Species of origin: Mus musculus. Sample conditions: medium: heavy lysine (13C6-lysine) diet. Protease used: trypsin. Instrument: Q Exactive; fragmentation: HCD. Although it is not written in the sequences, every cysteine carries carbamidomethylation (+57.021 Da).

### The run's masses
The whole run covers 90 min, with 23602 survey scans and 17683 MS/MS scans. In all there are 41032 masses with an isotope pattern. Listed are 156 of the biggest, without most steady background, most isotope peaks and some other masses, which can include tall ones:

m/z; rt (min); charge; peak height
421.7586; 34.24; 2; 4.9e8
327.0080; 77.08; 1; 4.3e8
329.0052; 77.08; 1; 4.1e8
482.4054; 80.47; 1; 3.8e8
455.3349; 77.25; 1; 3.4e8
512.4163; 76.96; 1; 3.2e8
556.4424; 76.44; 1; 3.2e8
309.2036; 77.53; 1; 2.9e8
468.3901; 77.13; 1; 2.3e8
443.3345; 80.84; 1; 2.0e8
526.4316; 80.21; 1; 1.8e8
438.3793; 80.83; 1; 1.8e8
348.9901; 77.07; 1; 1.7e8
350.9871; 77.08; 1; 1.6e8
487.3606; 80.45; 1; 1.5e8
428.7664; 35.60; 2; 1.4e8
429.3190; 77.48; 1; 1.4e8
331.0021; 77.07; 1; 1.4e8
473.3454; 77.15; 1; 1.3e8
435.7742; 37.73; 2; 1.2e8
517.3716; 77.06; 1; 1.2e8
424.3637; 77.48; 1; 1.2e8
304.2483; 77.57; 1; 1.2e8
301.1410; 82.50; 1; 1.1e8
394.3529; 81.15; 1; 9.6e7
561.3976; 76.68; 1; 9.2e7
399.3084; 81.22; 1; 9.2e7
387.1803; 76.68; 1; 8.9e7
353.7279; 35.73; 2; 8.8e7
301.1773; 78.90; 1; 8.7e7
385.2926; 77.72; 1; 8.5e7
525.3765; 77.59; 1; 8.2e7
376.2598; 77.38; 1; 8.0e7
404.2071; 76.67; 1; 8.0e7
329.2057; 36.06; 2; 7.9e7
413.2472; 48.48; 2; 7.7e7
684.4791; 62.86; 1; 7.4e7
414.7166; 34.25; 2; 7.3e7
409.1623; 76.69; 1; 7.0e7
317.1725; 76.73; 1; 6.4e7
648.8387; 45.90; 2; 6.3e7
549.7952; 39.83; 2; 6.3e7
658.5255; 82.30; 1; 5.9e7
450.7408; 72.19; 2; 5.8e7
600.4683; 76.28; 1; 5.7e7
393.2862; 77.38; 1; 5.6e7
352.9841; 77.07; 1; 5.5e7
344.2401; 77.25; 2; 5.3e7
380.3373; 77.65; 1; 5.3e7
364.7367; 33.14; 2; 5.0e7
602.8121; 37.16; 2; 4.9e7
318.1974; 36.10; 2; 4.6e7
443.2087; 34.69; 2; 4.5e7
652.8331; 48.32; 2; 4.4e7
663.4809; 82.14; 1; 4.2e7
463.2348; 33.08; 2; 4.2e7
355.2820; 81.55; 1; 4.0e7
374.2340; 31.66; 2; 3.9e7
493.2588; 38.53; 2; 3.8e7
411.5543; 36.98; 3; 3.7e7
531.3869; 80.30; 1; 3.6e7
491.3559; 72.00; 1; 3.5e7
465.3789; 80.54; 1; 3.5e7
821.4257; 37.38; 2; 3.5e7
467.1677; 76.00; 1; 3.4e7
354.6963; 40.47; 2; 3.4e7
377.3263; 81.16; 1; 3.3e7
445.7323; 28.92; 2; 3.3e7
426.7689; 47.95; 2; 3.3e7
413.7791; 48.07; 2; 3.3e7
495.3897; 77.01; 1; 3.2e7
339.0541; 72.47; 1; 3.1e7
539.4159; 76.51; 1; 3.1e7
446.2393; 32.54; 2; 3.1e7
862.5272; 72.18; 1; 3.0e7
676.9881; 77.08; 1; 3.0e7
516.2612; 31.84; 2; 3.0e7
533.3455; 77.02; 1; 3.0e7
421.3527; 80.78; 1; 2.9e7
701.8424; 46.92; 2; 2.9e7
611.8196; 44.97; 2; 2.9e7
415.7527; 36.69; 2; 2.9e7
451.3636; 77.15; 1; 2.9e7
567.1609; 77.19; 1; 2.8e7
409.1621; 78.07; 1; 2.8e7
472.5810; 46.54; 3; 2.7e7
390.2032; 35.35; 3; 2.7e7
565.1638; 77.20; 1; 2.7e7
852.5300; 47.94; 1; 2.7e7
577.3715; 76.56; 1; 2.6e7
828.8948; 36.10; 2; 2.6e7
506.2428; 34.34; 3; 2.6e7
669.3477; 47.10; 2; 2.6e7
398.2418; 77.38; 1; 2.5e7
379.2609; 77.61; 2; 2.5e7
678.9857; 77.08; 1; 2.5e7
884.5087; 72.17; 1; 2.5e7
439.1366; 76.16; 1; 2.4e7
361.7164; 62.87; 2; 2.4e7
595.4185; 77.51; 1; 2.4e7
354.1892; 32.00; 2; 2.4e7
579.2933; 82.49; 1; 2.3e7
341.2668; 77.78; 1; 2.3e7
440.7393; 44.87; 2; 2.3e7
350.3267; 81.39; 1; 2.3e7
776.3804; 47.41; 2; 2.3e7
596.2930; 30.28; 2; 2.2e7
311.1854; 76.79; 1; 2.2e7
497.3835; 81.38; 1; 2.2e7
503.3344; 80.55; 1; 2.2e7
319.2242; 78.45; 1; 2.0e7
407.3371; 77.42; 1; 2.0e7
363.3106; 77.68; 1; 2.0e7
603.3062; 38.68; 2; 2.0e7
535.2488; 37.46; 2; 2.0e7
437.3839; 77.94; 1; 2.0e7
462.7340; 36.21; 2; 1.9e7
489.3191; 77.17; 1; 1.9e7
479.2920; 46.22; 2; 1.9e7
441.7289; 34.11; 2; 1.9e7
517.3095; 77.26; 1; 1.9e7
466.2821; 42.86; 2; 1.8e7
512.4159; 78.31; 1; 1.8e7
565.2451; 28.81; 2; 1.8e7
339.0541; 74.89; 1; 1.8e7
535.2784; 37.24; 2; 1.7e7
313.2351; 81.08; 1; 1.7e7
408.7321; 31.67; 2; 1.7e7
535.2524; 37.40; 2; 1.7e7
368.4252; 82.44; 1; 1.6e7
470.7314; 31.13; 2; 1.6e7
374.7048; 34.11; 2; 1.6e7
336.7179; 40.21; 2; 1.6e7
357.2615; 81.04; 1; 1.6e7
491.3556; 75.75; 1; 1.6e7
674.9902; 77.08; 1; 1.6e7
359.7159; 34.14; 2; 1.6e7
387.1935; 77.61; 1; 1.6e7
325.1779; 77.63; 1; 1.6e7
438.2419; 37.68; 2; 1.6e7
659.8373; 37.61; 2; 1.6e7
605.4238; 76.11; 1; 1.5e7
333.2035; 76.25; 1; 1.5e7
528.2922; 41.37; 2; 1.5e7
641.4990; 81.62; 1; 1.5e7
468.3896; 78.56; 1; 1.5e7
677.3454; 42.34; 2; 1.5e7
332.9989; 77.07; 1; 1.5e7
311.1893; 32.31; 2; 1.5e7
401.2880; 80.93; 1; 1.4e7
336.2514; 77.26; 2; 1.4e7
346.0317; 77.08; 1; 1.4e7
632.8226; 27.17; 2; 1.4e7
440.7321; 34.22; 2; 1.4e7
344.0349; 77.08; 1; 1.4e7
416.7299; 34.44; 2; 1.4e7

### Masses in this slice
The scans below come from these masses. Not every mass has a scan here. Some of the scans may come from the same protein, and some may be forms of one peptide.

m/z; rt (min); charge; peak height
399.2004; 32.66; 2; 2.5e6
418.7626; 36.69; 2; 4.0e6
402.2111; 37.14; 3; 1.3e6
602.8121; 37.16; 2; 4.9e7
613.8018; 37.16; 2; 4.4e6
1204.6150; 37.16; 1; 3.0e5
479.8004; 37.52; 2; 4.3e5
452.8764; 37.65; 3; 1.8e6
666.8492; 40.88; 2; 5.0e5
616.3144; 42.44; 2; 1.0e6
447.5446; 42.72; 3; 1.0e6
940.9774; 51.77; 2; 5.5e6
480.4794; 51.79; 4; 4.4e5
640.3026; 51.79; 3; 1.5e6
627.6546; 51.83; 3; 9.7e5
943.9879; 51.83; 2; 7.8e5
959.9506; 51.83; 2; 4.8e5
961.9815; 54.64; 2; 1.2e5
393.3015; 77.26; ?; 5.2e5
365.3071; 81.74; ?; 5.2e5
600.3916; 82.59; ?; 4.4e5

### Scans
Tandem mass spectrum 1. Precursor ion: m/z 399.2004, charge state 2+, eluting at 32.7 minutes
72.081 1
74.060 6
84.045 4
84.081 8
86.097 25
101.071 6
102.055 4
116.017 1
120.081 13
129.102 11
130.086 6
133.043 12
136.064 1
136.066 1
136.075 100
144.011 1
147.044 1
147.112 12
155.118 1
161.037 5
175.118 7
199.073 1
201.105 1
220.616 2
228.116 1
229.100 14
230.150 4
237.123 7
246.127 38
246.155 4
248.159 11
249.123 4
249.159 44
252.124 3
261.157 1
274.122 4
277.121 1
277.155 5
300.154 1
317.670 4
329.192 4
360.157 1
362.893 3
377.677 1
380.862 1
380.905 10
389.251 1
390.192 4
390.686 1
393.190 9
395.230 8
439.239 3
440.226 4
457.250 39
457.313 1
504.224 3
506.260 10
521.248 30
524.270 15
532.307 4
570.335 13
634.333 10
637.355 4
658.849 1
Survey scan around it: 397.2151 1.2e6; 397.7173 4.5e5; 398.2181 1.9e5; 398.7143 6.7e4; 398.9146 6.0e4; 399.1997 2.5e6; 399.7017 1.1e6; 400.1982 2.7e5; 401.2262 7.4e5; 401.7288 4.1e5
Labelled peaks: none
Candidate: no reliable match

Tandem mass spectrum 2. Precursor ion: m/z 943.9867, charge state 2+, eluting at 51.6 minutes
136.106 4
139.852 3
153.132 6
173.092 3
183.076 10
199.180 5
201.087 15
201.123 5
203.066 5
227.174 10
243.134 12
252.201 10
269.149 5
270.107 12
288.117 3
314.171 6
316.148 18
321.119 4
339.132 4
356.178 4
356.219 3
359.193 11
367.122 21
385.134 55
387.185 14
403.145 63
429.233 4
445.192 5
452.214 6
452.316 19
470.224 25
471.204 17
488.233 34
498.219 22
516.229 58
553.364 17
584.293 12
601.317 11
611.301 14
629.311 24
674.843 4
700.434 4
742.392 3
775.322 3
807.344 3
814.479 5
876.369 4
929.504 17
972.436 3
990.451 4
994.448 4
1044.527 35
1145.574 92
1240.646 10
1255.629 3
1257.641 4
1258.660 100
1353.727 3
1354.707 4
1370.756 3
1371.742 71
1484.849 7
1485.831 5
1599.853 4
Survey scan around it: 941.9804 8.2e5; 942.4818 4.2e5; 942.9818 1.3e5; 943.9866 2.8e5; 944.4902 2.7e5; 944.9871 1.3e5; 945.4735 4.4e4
Labelled peaks: [(136.106, "y1-NH3"), (153.132, "y1"), (173.092, "a2"), (183.076, "b2-H2O"), (199.180, "int. II-CO"), (201.087, "b2"), (201.123, "int. SI"), (203.066, "int. SD"), (227.174, "int. II"), (252.201, "y2"), (270.107, "b3-H2O"), (288.117, "b3"), (316.148, "int. SDI"), (385.134, "b4-H2O"), (387.185, "int. ASDI"), (403.145, "b4"), (429.233, "int. SDII"), (445.192, "int. LTDD"), (452.316, "y4"), (488.233, "a5"), (498.219, "b5-H2O"), (516.229, "b5"), (553.364, "y5"), (601.317, "a6"), (611.301, "b6-H2O"), (629.311, "b6"), (700.434, "y6"), (742.392, "b7"), (814.479, "y7"), (929.504, "y8"), (1044.527, "y9"), (1145.574, "y10"), (1240.646, "y11-H2O"), (1258.660, "y11"), (1353.727, "y12-H2O"), (1354.707, "y12-NH3"), (1371.742, "y12"), (1599.853, "y14")]
Candidate: EASDIILTDDNFTSIVK(+6)
Certainty: 0.99
Other possibilities: -
From: Plasma membrane calcium-transporting ATPase 1 (Atp2b1, G5E829) (or a close relative)

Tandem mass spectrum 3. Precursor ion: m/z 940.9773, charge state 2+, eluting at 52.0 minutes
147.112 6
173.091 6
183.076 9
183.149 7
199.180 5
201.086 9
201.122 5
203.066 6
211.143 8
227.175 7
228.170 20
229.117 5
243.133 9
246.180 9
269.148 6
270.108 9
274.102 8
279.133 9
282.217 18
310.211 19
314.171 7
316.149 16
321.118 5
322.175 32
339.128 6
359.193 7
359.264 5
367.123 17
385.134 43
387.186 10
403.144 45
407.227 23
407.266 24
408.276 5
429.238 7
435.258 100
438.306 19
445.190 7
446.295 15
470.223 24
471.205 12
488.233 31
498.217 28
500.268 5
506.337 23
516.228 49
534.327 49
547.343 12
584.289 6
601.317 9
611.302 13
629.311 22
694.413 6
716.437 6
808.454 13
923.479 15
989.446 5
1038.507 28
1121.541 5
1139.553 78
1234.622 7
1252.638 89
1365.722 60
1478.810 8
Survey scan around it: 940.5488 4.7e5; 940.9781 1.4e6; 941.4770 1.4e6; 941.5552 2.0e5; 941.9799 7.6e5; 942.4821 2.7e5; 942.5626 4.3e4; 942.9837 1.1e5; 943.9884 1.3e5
Compared with scan 2, the neutral mass is about 6.02 Da lighter. Shared peaks include that scan's b2, b4, b5 and b6. Moved by the same mass: scan 2's y1 to 147.112, y2 to 246.180, y4 to 446.295, y5 to 547.343, y6 to 694.413.
Labelled peaks: [(147.112, "y1"), (173.091, "a2"), (183.076, "b2-H2O"), (199.180, "int. II-CO"), (201.086, "b2"), (201.122, "int. SI"), (203.066, "int. SD"), (227.175, "int. II"), (228.170, "y2-H2O"), (229.117, "int. DI"), (246.180, "y2"), (270.108, "b3-H2O"), (274.102, "int. ASD"), (316.149, "int. SDI"), (359.264, "y3"), (385.134, "b4-H2O"), (387.186, "int. ASDI"), (403.144, "b4"), (445.190, "int. LTDD"), (446.295, "y4"), (488.233, "a5"), (498.217, "b5-H2O"), (516.228, "b5"), (547.343, "y5"), (601.317, "a6"), (611.302, "b6-H2O"), (629.311, "b6"), (694.413, "y6"), (808.454, "y7"), (923.479, "y8"), (1038.507, "y9"), (1121.541, "y10-H2O"), (1139.553, "y10"), (1234.622, "y11-H2O"), (1252.638, "y11"), (1365.722, "y12"), (1478.810, "y13")]
Candidate: EASDIILTDDNFTSIVK
Certainty: 0.99
Other possibilities: -
From: Plasma membrane calcium-transporting ATPase 1 (Atp2b1, G5E829) (or a close relative)

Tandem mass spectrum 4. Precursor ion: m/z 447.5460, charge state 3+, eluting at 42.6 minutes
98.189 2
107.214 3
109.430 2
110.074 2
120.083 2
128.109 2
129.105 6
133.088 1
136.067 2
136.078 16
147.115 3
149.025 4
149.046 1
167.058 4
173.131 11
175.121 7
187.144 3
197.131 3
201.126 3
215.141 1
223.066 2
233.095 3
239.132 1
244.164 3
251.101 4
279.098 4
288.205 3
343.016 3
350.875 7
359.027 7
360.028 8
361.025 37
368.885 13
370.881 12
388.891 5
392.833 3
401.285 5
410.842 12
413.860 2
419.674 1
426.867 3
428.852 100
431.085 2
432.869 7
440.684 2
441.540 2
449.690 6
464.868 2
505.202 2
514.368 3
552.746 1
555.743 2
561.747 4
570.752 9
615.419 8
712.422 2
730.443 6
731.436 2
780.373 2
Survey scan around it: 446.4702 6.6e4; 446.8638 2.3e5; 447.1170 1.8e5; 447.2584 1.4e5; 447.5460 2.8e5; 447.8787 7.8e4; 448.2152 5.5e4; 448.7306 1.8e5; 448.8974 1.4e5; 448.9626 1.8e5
Labelled peaks: none
Candidate: unassigned

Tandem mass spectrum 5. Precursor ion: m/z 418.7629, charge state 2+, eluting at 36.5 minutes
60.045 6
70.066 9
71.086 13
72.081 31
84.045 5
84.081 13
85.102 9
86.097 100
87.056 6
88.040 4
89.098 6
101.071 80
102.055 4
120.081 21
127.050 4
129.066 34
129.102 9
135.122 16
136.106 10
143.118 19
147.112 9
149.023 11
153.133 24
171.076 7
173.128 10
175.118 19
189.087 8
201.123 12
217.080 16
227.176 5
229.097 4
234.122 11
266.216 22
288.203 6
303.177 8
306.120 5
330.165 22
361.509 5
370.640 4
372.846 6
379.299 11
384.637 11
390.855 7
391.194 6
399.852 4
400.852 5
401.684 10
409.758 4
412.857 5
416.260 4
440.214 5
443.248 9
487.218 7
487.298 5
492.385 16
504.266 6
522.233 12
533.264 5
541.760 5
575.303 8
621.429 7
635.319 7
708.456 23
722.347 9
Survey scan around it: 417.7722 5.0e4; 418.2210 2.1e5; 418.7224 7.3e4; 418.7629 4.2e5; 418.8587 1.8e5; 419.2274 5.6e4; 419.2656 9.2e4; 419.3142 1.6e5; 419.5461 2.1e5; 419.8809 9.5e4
Labelled peaks: [(60.045, "imm(S)"), (84.045, "imm(E-H2O)"), (86.097, "imm(L/I)"), (101.071, "a2"), (102.055, "imm(E)"), (129.066, "b2"), (135.122, "y1-H2O"), (136.106, "y1-NH3"), (153.133, "y1"), (189.087, "int. SE-CO"), (217.080, "int. SE"), (227.176, "int. II"), (266.216, "y2"), (330.165, "int. SEI"), (379.299, "y3"), (409.758, "precursor-H2O^2"), (440.214, "b5-H2O"), (443.248, "int. SEII"), (492.385, "y4"), (621.429, "y5"), (708.456, "y6")]
Candidate: GASEIILK(+6)
Certainty: 0.50
Other possibilities: GASEILLK(+6), 0.50
Leucine and isoleucine cannot be told apart here.
From: Plasma membrane calcium-transporting ATPase 1 (Atp2b1, G5E829)

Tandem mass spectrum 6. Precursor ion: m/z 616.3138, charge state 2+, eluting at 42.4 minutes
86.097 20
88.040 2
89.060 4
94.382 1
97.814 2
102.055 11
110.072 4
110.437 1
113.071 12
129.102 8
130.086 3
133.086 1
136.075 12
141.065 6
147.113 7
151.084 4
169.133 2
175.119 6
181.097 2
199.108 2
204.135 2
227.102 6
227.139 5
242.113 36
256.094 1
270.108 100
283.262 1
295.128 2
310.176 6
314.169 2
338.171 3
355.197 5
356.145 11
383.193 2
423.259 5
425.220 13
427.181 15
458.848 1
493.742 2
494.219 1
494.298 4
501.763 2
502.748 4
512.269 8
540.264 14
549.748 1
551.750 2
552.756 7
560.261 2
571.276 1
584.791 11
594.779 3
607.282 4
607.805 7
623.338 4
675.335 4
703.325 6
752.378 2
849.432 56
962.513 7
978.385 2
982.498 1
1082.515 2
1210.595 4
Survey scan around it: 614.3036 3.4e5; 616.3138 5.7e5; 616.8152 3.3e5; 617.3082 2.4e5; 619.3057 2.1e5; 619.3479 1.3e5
Labelled peaks: [(86.097, "imm(L/I)"), (102.055, "imm(E)"), (113.071, "a1"), (129.102, "y1-H2O"), (130.086, "y1-NH3"), (136.075, "imm(Y)"), (141.065, "b1"), (147.113, "y1"), (199.108, "int. PE-CO"), (227.102, "int. PE"), (242.113, "a2"), (270.108, "b2"), (310.176, "y2"), (314.169, "int. EAL"), (355.197, "a3"), (356.145, "int. PEE"), (383.193, "b3"), (423.259, "y3"), (425.220, "y7^2"), (427.181, "int. PEEA"), (494.298, "y4"), (540.264, "int. PEEAL"), (607.805, "precursor-NH3^2"), (623.338, "y5"), (703.325, "int. PEEALY"), (752.378, "y6"), (849.432, "y7"), (962.513, "y8")]
Candidate: (+26)-NEIPEEALYK
Certainty: 0.85
Other possibilities: -
From: Plasma membrane calcium-transporting ATPase 1 (Atp2b1, G5E829)

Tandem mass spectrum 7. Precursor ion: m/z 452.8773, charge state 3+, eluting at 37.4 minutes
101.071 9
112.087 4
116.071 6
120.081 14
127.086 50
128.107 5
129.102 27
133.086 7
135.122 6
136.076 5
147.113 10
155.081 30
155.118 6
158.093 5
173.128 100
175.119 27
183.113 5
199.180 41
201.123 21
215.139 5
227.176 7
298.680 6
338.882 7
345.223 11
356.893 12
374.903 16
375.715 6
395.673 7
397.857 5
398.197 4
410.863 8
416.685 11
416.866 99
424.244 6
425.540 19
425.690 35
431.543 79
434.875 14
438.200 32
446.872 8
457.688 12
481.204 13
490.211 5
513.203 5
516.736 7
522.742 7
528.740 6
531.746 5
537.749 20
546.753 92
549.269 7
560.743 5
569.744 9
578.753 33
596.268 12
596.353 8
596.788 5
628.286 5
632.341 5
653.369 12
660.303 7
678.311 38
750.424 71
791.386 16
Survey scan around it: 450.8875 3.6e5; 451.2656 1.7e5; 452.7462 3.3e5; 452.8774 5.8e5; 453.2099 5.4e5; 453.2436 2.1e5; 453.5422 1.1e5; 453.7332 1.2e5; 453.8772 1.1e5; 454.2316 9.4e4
Labelled peaks: [(112.087, "imm(R-NH3)"), (158.093, "y1-NH3"), (173.128, "a2"), (175.119, "y1"), (183.113, "b2-H2O"), (201.123, "b2"), (345.223, "y3"), (431.543, "precursor-CH4SO^3"), (446.872, "precursor-H2O^3"), (481.204, "b4"), (513.203, "y9-H2O^2"), (546.753, "y10-CH4SO^2"), (569.744, "y10-H2O^2"), (578.753, "y10^2"), (628.286, "y11^2"), (632.341, "y6")]
Candidate: TVIEPM(ox)ASEGLR with a calcium ion in place of two protons (+37.947 Da) (unlocalised)
Certainty: 0.50
Other possibilities: -
From: Plasma membrane calcium-transporting ATPase 1 (Atp2b1, G5E829), if the peptide is right

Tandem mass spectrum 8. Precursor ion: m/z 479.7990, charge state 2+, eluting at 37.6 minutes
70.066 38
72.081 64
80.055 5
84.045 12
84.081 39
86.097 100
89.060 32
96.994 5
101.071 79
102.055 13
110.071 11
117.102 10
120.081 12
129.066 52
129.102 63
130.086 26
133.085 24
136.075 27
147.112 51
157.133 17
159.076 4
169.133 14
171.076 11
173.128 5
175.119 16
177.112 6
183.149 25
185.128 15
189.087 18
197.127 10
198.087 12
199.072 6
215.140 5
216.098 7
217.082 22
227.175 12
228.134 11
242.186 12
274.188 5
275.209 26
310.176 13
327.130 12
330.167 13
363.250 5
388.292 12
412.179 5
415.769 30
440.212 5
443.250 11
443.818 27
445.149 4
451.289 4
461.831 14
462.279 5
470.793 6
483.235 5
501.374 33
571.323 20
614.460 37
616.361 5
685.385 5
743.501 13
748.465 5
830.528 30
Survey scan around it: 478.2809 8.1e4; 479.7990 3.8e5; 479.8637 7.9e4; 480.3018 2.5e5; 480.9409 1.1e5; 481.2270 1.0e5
Labelled peaks: [(84.045, "imm(E-H2O)"), (84.081, "imm(K-NH3)"), (86.097, "imm(L/I)"), (101.071, "a2"), (102.055, "imm(E)"), (129.066, "b2"), (129.102, "y1-H2O"), (130.086, "y1-NH3"), (147.112, "y1"), (159.076, "int. AS"), (189.087, "int. SE-CO"), (198.087, "b3-H2O"), (199.072, "int. SE-H2O"), (216.098, "b3"), (217.082, "int. SE"), (227.175, "int. II"), (242.186, "int. LK"), (275.209, "y2"), (327.130, "b4-H2O"), (330.167, "int. SEI"), (363.250, "y6-H2O^2"), (388.292, "y3"), (415.769, "y7^2"), (440.212, "b5-H2O"), (443.250, "int. SEII"), (451.289, "y8^2"), (470.793, "precursor-H2O^2"), (501.374, "y4"), (614.460, "y5"), (743.501, "y6"), (830.528, "y7")]
Candidate: GASEIILKK
Certainty: 0.50
Other possibilities: GASEILLKK, 0.50
Leucine and isoleucine cannot be told apart here.
From: Plasma membrane calcium-transporting ATPase 1 (Atp2b1, G5E829)

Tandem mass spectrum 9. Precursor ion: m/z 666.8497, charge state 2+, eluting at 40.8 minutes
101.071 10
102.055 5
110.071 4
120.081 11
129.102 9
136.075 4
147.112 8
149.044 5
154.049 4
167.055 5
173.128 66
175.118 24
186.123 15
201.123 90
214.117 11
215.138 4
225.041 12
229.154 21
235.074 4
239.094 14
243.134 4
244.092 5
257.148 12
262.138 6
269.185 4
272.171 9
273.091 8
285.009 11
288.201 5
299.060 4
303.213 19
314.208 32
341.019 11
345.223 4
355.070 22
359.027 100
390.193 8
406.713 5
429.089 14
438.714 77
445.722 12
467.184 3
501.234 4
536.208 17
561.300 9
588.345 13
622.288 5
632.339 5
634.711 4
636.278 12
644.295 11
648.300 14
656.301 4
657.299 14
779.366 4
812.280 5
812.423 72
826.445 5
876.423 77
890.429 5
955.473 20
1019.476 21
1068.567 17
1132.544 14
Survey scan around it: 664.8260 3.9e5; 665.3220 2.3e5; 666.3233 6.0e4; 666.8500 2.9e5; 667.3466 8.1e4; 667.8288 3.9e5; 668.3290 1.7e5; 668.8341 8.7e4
Labelled peaks: [(102.055, "imm(E)"), (173.128, "a2"), (175.118, "y1"), (201.123, "b2"), (229.154, "int. IE(me)-CO"), (257.148, "int. IE(me)"), (288.201, "y2"), (314.208, "b3"), (345.223, "y3"), (390.193, "y7^2"), (406.713, "y8-CH4SO^2"), (438.714, "y8^2"), (501.234, "y9-H2O^2"), (561.300, "y5"), (632.339, "y6"), (779.366, "y7"), (812.423, "y8-CH4SO"), (876.423, "y8"), (1019.476, "y9"), (1068.567, "y10-CH4SO"), (1132.544, "y10")]
Candidate: TVIE(me)PM(ox)ASEGLR
Certainty: 0.90
Other possibilities: -
From: Plasma membrane calcium-transporting ATPase 1 (Atp2b1, G5E829)

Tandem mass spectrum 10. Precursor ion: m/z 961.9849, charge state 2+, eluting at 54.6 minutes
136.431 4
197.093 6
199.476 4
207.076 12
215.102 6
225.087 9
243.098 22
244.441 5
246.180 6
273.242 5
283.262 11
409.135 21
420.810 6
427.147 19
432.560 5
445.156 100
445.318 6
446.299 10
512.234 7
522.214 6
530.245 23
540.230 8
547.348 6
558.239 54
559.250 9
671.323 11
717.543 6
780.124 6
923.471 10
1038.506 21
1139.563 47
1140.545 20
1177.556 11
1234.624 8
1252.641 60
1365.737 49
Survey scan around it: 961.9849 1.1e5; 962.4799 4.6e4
Against scan 3, the neutral mass is about 42.02 Da heavier. Recurring here: that scan's y2, y4, y5, y8, y9, y10, y11 and y12. Moved by the same mass: that scan's b2 to 243.098, b4 to 445.156, b5 to 558.239, b6 to 671.323.
Labelled peaks: [(215.102, "a2"), (225.087, "b2-H2O"), (243.098, "b2"), (246.180, "y2"), (427.147, "b4-H2O"), (445.156, "b4"), (446.299, "y4"), (530.245, "a5"), (540.230, "b5-H2O"), (547.348, "y5"), (558.239, "b5"), (671.323, "b6"), (923.471, "y8"), (1038.506, "y9"), (1139.563, "y10"), (1234.624, "y11-H2O"), (1252.641, "y11"), (1365.737, "y12")]
Candidate: (ac)-EASDIILTDDNFTSIVK
Certainty: 0.85
Other possibilities: -
From: Plasma membrane calcium-transporting ATPase 1 (Atp2b1, G5E829) (or a close relative)

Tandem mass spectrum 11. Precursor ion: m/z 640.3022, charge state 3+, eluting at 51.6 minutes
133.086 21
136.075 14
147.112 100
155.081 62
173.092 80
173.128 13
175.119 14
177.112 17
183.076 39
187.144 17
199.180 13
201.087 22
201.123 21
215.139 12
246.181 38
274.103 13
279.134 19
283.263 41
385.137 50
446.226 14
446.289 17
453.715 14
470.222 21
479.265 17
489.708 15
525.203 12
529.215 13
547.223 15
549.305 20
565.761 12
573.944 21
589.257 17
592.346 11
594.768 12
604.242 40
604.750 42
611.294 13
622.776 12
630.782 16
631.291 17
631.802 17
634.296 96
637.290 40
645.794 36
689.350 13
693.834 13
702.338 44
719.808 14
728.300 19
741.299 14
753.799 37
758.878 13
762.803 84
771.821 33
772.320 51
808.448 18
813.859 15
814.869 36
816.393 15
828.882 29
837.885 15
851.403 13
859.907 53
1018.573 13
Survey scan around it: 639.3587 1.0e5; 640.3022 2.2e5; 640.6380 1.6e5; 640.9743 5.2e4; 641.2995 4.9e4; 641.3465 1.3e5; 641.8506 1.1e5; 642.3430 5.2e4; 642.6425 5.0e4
Compared with scan 3, the neutral mass is about 37.94 Da heavier. The peaks in common include scan 3's b2, y1, y2, y4 and y7.
Labelled peaks: [(147.112, "y1"), (173.092, "a2"), (173.128, "int. SI-CO"), (183.076, "b2-H2O"), (201.087, "b2"), (201.123, "int. SI"), (215.139, "y4-NH3^2"), (246.181, "y2"), (274.103, "int. ASD"), (385.137, "b4-H2O"), (446.289, "y4"), (589.257, "y10^2"), (611.294, "b6-H2O"), (634.296, "precursor-H2O^3"), (637.290, "y11-NH3^2"), (645.794, "y11^2"), (693.834, "y12-NH3^2"), (702.338, "y12^2"), (758.878, "y13^2"), (808.448, "y7"), (816.393, "y14^2"), (851.403, "y15-NH3^2"), (859.907, "y15^2")]
Candidate: EASDIILTDDNFTSIVK + a calcium ion in place of two protons (+37.947 Da) (site open)
Certainty: 0.90
Other possibilities: -
From: Plasma membrane calcium-transporting ATPase 1 (Atp2b1, G5E829) (or a close relative)

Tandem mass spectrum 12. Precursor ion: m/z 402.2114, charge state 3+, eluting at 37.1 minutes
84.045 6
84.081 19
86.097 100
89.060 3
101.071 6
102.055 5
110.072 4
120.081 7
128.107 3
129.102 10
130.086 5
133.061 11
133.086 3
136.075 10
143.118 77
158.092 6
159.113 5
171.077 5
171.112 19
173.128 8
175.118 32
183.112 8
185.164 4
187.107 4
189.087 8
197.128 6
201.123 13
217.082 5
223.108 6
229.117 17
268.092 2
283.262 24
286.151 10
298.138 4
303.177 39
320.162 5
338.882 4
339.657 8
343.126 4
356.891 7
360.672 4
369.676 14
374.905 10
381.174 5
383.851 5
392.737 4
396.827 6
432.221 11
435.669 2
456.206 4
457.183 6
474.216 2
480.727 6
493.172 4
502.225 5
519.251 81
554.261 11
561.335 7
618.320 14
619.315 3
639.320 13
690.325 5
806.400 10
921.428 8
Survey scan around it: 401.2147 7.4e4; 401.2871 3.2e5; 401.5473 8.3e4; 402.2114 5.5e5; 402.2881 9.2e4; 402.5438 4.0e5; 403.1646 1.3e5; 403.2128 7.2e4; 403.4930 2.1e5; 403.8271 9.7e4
Labelled peaks: [(84.045, "imm(E-H2O)"), (86.097, "imm(L/I)"), (101.071, "imm(Q)"), (102.055, "imm(E)"), (143.118, "a2"), (158.092, "y1-NH3"), (159.113, "int. VS-CO"), (171.077, "int. ST-H2O"), (171.112, "b2"), (173.128, "int. TV-CO"), (175.118, "y1"), (183.112, "int. TV-H2O"), (187.107, "int. VS"), (189.087, "int. ST"), (201.123, "int. TV"), (217.082, "int. SE"), (229.117, "int. ID"), (286.151, "y2-NH3"), (303.177, "y2"), (432.221, "y3"), (502.225, "y4-NH3"), (519.251, "y4"), (618.320, "y5"), (806.400, "y7"), (921.428, "y8")]
Candidate: GIIDSTVSEQR
Certainty: 0.99
Other possibilities: -
From: Plasma membrane calcium-transporting ATPase 1 (Atp2b1, G5E829)

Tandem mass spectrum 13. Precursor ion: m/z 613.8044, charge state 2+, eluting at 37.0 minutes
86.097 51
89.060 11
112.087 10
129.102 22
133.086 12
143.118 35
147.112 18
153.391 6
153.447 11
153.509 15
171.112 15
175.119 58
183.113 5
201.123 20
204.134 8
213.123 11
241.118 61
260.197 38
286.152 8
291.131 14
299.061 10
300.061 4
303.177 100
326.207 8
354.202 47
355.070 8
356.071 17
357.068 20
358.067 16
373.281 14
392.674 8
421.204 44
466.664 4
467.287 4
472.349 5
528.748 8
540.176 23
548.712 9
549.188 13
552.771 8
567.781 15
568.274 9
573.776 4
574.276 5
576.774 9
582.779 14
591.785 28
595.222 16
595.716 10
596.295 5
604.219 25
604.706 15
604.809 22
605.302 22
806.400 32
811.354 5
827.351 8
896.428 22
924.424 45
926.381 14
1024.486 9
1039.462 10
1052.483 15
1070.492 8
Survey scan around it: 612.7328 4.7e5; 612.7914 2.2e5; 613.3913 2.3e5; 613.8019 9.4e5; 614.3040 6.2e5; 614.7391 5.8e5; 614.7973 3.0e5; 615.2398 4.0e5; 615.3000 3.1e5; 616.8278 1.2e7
Labelled peaks: none
Candidate: no confident match

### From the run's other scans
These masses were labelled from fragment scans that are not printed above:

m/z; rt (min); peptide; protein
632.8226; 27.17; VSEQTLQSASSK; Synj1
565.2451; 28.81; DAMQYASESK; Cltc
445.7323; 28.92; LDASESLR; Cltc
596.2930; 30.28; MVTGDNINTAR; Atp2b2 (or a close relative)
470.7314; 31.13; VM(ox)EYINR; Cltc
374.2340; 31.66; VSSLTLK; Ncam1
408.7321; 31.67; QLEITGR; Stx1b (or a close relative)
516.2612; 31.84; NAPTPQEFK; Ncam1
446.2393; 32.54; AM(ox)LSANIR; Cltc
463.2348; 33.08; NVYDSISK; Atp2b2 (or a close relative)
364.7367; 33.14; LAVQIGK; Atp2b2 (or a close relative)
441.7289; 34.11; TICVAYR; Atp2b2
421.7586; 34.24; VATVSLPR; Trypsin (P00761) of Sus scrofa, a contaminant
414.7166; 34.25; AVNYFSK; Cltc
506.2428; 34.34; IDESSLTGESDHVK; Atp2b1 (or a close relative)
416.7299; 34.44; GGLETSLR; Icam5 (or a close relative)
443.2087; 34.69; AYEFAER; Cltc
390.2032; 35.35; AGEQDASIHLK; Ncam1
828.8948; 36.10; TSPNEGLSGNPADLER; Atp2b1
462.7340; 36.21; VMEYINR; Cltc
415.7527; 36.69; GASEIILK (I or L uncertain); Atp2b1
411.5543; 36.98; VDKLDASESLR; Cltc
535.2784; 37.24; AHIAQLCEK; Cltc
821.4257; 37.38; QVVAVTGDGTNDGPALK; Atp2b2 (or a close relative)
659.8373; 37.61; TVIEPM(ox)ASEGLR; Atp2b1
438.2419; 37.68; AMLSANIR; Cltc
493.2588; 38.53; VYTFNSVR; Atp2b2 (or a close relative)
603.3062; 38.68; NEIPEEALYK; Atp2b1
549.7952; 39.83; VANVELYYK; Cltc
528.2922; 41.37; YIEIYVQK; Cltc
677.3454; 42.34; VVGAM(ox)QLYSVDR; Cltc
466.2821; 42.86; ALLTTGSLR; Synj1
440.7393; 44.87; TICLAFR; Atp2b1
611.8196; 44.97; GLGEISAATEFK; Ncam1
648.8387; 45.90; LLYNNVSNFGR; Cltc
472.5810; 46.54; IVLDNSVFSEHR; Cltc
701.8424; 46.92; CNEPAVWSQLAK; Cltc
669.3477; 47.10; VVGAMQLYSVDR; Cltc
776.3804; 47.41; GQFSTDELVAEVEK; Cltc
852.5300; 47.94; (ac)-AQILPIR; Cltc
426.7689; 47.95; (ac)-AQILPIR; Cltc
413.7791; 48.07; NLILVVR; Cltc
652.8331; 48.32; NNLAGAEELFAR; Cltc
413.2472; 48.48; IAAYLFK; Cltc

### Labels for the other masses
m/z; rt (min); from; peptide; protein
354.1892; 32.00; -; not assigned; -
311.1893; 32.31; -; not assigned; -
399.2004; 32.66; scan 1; not assigned; -
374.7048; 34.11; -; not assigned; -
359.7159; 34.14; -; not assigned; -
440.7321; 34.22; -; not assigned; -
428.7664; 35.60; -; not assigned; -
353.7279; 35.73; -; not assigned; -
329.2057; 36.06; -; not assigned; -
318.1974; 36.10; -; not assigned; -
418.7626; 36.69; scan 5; GASEIILK(+6) (I or L uncertain); Atp2b1
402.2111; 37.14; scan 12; GIIDSTVSEQR; Atp2b1
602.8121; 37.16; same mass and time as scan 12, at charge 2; GIIDSTVSEQR; Atp2b1
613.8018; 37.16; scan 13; not assigned; -
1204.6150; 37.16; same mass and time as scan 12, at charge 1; GIIDSTVSEQR; Atp2b1
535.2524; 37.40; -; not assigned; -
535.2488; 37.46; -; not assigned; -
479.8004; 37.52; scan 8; GASEIILKK (I or L uncertain); Atp2b1
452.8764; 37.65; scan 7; TVIEPM(ox)ASEGLR and a calcium ion in place of two protons (+37.947 Da), position not fixed by the fragments (only a guess); Atp2b1, if the peptide is right
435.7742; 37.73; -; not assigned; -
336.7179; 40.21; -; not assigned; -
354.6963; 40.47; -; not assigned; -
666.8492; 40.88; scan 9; TVIE(me)PM(ox)ASEGLR; Atp2b1
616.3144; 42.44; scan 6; (+26)-NEIPEEALYK; Atp2b1
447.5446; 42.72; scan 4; not assigned; -
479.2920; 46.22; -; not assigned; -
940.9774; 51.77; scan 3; EASDIILTDDNFTSIVK; Atp2b1 (or a close relative)
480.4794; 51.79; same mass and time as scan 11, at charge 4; EASDIILTDDNFTSIVK with a calcium ion in place of two protons (+37.947 Da) (unlocalised); Atp2b1 (or a close relative)
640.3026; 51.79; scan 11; EASDIILTDDNFTSIVK + a calcium ion in place of two protons (+37.947 Da) (site open); Atp2b1 (or a close relative)
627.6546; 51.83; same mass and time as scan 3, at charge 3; EASDIILTDDNFTSIVK; Atp2b1 (or a close relative)
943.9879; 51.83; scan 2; EASDIILTDDNFTSIVK(+6); Atp2b1 (or a close relative)
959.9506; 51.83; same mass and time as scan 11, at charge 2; EASDIILTDDNFTSIVK with a calcium ion in place of two protons (+37.947 Da); the site is not settled; Atp2b1 (or a close relative)
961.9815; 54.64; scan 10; (ac)-EASDIILTDDNFTSIVK; Atp2b1 (or a close relative)
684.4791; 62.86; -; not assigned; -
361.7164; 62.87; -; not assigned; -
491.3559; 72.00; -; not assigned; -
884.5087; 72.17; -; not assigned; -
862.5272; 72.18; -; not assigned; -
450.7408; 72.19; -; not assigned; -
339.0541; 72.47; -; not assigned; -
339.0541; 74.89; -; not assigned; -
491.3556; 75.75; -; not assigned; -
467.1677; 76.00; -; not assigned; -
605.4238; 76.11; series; likely a PEG-type polymer or detergent, one of a series with steps of C2H4O; -
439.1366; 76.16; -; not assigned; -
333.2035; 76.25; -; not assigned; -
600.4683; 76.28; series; likely a PEG-type polymer or detergent, one of a series with steps of C2H4O; -
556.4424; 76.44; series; likely a PEG-type polymer or detergent, one of a series with steps of C2H4O; -
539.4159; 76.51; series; likely a PEG-type polymer or detergent, one of a series with steps of C2H4O; -
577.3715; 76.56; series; likely a PEG-type polymer or detergent, one of a series with steps of C2H4O; -
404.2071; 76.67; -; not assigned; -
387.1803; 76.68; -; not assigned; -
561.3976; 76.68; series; likely a PEG-type polymer or detergent, one of a series with steps of C2H4O; -
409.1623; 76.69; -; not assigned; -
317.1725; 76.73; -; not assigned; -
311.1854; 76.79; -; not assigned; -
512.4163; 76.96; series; likely a PEG-type polymer or detergent, one of a series with steps of C2H4O; -
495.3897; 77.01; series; likely a PEG-type polymer or detergent, one of a series with steps of C2H4O; -
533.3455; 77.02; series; likely a PEG-type polymer or detergent, one of a series with steps of C2H4O; -
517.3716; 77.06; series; likely a PEG-type polymer or detergent, one of a series with steps of C2H4O; -
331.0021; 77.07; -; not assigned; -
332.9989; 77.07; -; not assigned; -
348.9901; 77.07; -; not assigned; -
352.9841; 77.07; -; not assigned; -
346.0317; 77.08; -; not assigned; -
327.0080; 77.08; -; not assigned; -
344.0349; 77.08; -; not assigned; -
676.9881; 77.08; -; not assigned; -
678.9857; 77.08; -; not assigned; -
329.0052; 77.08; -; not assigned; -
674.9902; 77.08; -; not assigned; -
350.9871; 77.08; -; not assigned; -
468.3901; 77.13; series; likely a PEG-type polymer or detergent, one of a series with steps of C2H4O; -
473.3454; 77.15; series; likely a PEG-type polymer or detergent, one of a series with steps of C2H4O; -
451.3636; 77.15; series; likely a PEG-type polymer or detergent, one of a series with steps of C2H4O; -
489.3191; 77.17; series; likely a PEG-type polymer or detergent, one of a series with steps of C2H4O; -
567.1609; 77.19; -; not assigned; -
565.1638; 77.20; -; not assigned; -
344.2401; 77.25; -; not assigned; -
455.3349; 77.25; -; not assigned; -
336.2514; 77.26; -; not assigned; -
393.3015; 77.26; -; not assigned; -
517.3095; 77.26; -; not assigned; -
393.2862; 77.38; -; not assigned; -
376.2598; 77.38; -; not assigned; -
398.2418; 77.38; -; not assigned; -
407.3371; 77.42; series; likely a PEG-type polymer or detergent, one of a series with steps of C2H4O; -
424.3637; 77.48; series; likely a PEG-type polymer or detergent, one of a series with steps of C2H4O; -
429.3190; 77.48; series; likely a PEG-type polymer or detergent, one of a series with steps of C2H4O; -
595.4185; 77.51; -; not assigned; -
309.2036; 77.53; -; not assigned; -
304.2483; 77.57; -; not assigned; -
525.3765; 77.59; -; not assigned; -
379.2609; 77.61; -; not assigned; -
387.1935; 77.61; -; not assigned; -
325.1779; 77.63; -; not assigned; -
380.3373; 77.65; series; likely a PEG-type polymer or detergent, one of a series with steps of C2H4O; -
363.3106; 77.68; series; likely a PEG-type polymer or detergent, one of a series with steps of C2H4O; -
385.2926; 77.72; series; likely a PEG-type polymer or detergent, one of a series with steps of C2H4O; -
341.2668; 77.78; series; likely a PEG-type polymer or detergent, one of a series with steps of C2H4O; -
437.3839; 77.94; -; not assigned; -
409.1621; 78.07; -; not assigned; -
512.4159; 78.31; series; likely a PEG-type polymer or detergent, one of a series with steps of C2H4O; -
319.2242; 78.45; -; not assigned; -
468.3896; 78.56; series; likely a PEG-type polymer or detergent, one of a series with steps of C2H4O; -
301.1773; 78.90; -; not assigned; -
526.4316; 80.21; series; likely a PEG-type polymer or detergent, one of a series with steps of C2H4O; -
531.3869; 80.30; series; likely a PEG-type polymer or detergent, one of a series with steps of C2H4O; -
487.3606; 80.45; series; likely a PEG-type polymer or detergent, one of a series with steps of C2H4O; -
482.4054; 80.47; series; likely a PEG-type polymer or detergent, one of a series with steps of C2H4O; -
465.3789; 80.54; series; likely a PEG-type polymer or detergent, one of a series with steps of C2H4O; -
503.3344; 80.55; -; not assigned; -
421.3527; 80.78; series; likely a PEG-type polymer or detergent, one of a series with steps of C2H4O; -
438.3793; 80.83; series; likely a PEG-type polymer or detergent, one of a series with steps of C2H4O; -
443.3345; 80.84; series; likely a PEG-type polymer or detergent, one of a series with steps of C2H4O; -
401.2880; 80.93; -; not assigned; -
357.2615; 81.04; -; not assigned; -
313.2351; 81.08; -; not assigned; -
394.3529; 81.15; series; likely a PEG-type polymer or detergent, one of a series with steps of C2H4O; -
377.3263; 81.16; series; likely a PEG-type polymer or detergent, one of a series with steps of C2H4O; -
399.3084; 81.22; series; likely a PEG-type polymer or detergent, one of a series with steps of C2H4O; -
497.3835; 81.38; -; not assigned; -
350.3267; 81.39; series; likely a PEG-type polymer or detergent, one of a series with steps of C2H4O; -
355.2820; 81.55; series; likely a PEG-type polymer or detergent, one of a series with steps of C2H4O; -
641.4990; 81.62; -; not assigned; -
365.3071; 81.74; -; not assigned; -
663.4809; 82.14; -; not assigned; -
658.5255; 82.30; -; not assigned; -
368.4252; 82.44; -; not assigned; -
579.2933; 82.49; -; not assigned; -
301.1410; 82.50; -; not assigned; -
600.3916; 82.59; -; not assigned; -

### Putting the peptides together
- Scans 2, 3, 5, 6, 8, 9, 10, 11 and 12: 6 peptides of Plasma membrane calcium-transporting ATPase 1 (Atp2b1, G5E829). These scans cover residues 565-574, 602-610, 635-646, 779-789 and 824-840 of its 1220 residues. 1 of the peptides could also come from a close relative. Scan 7 may belong here too.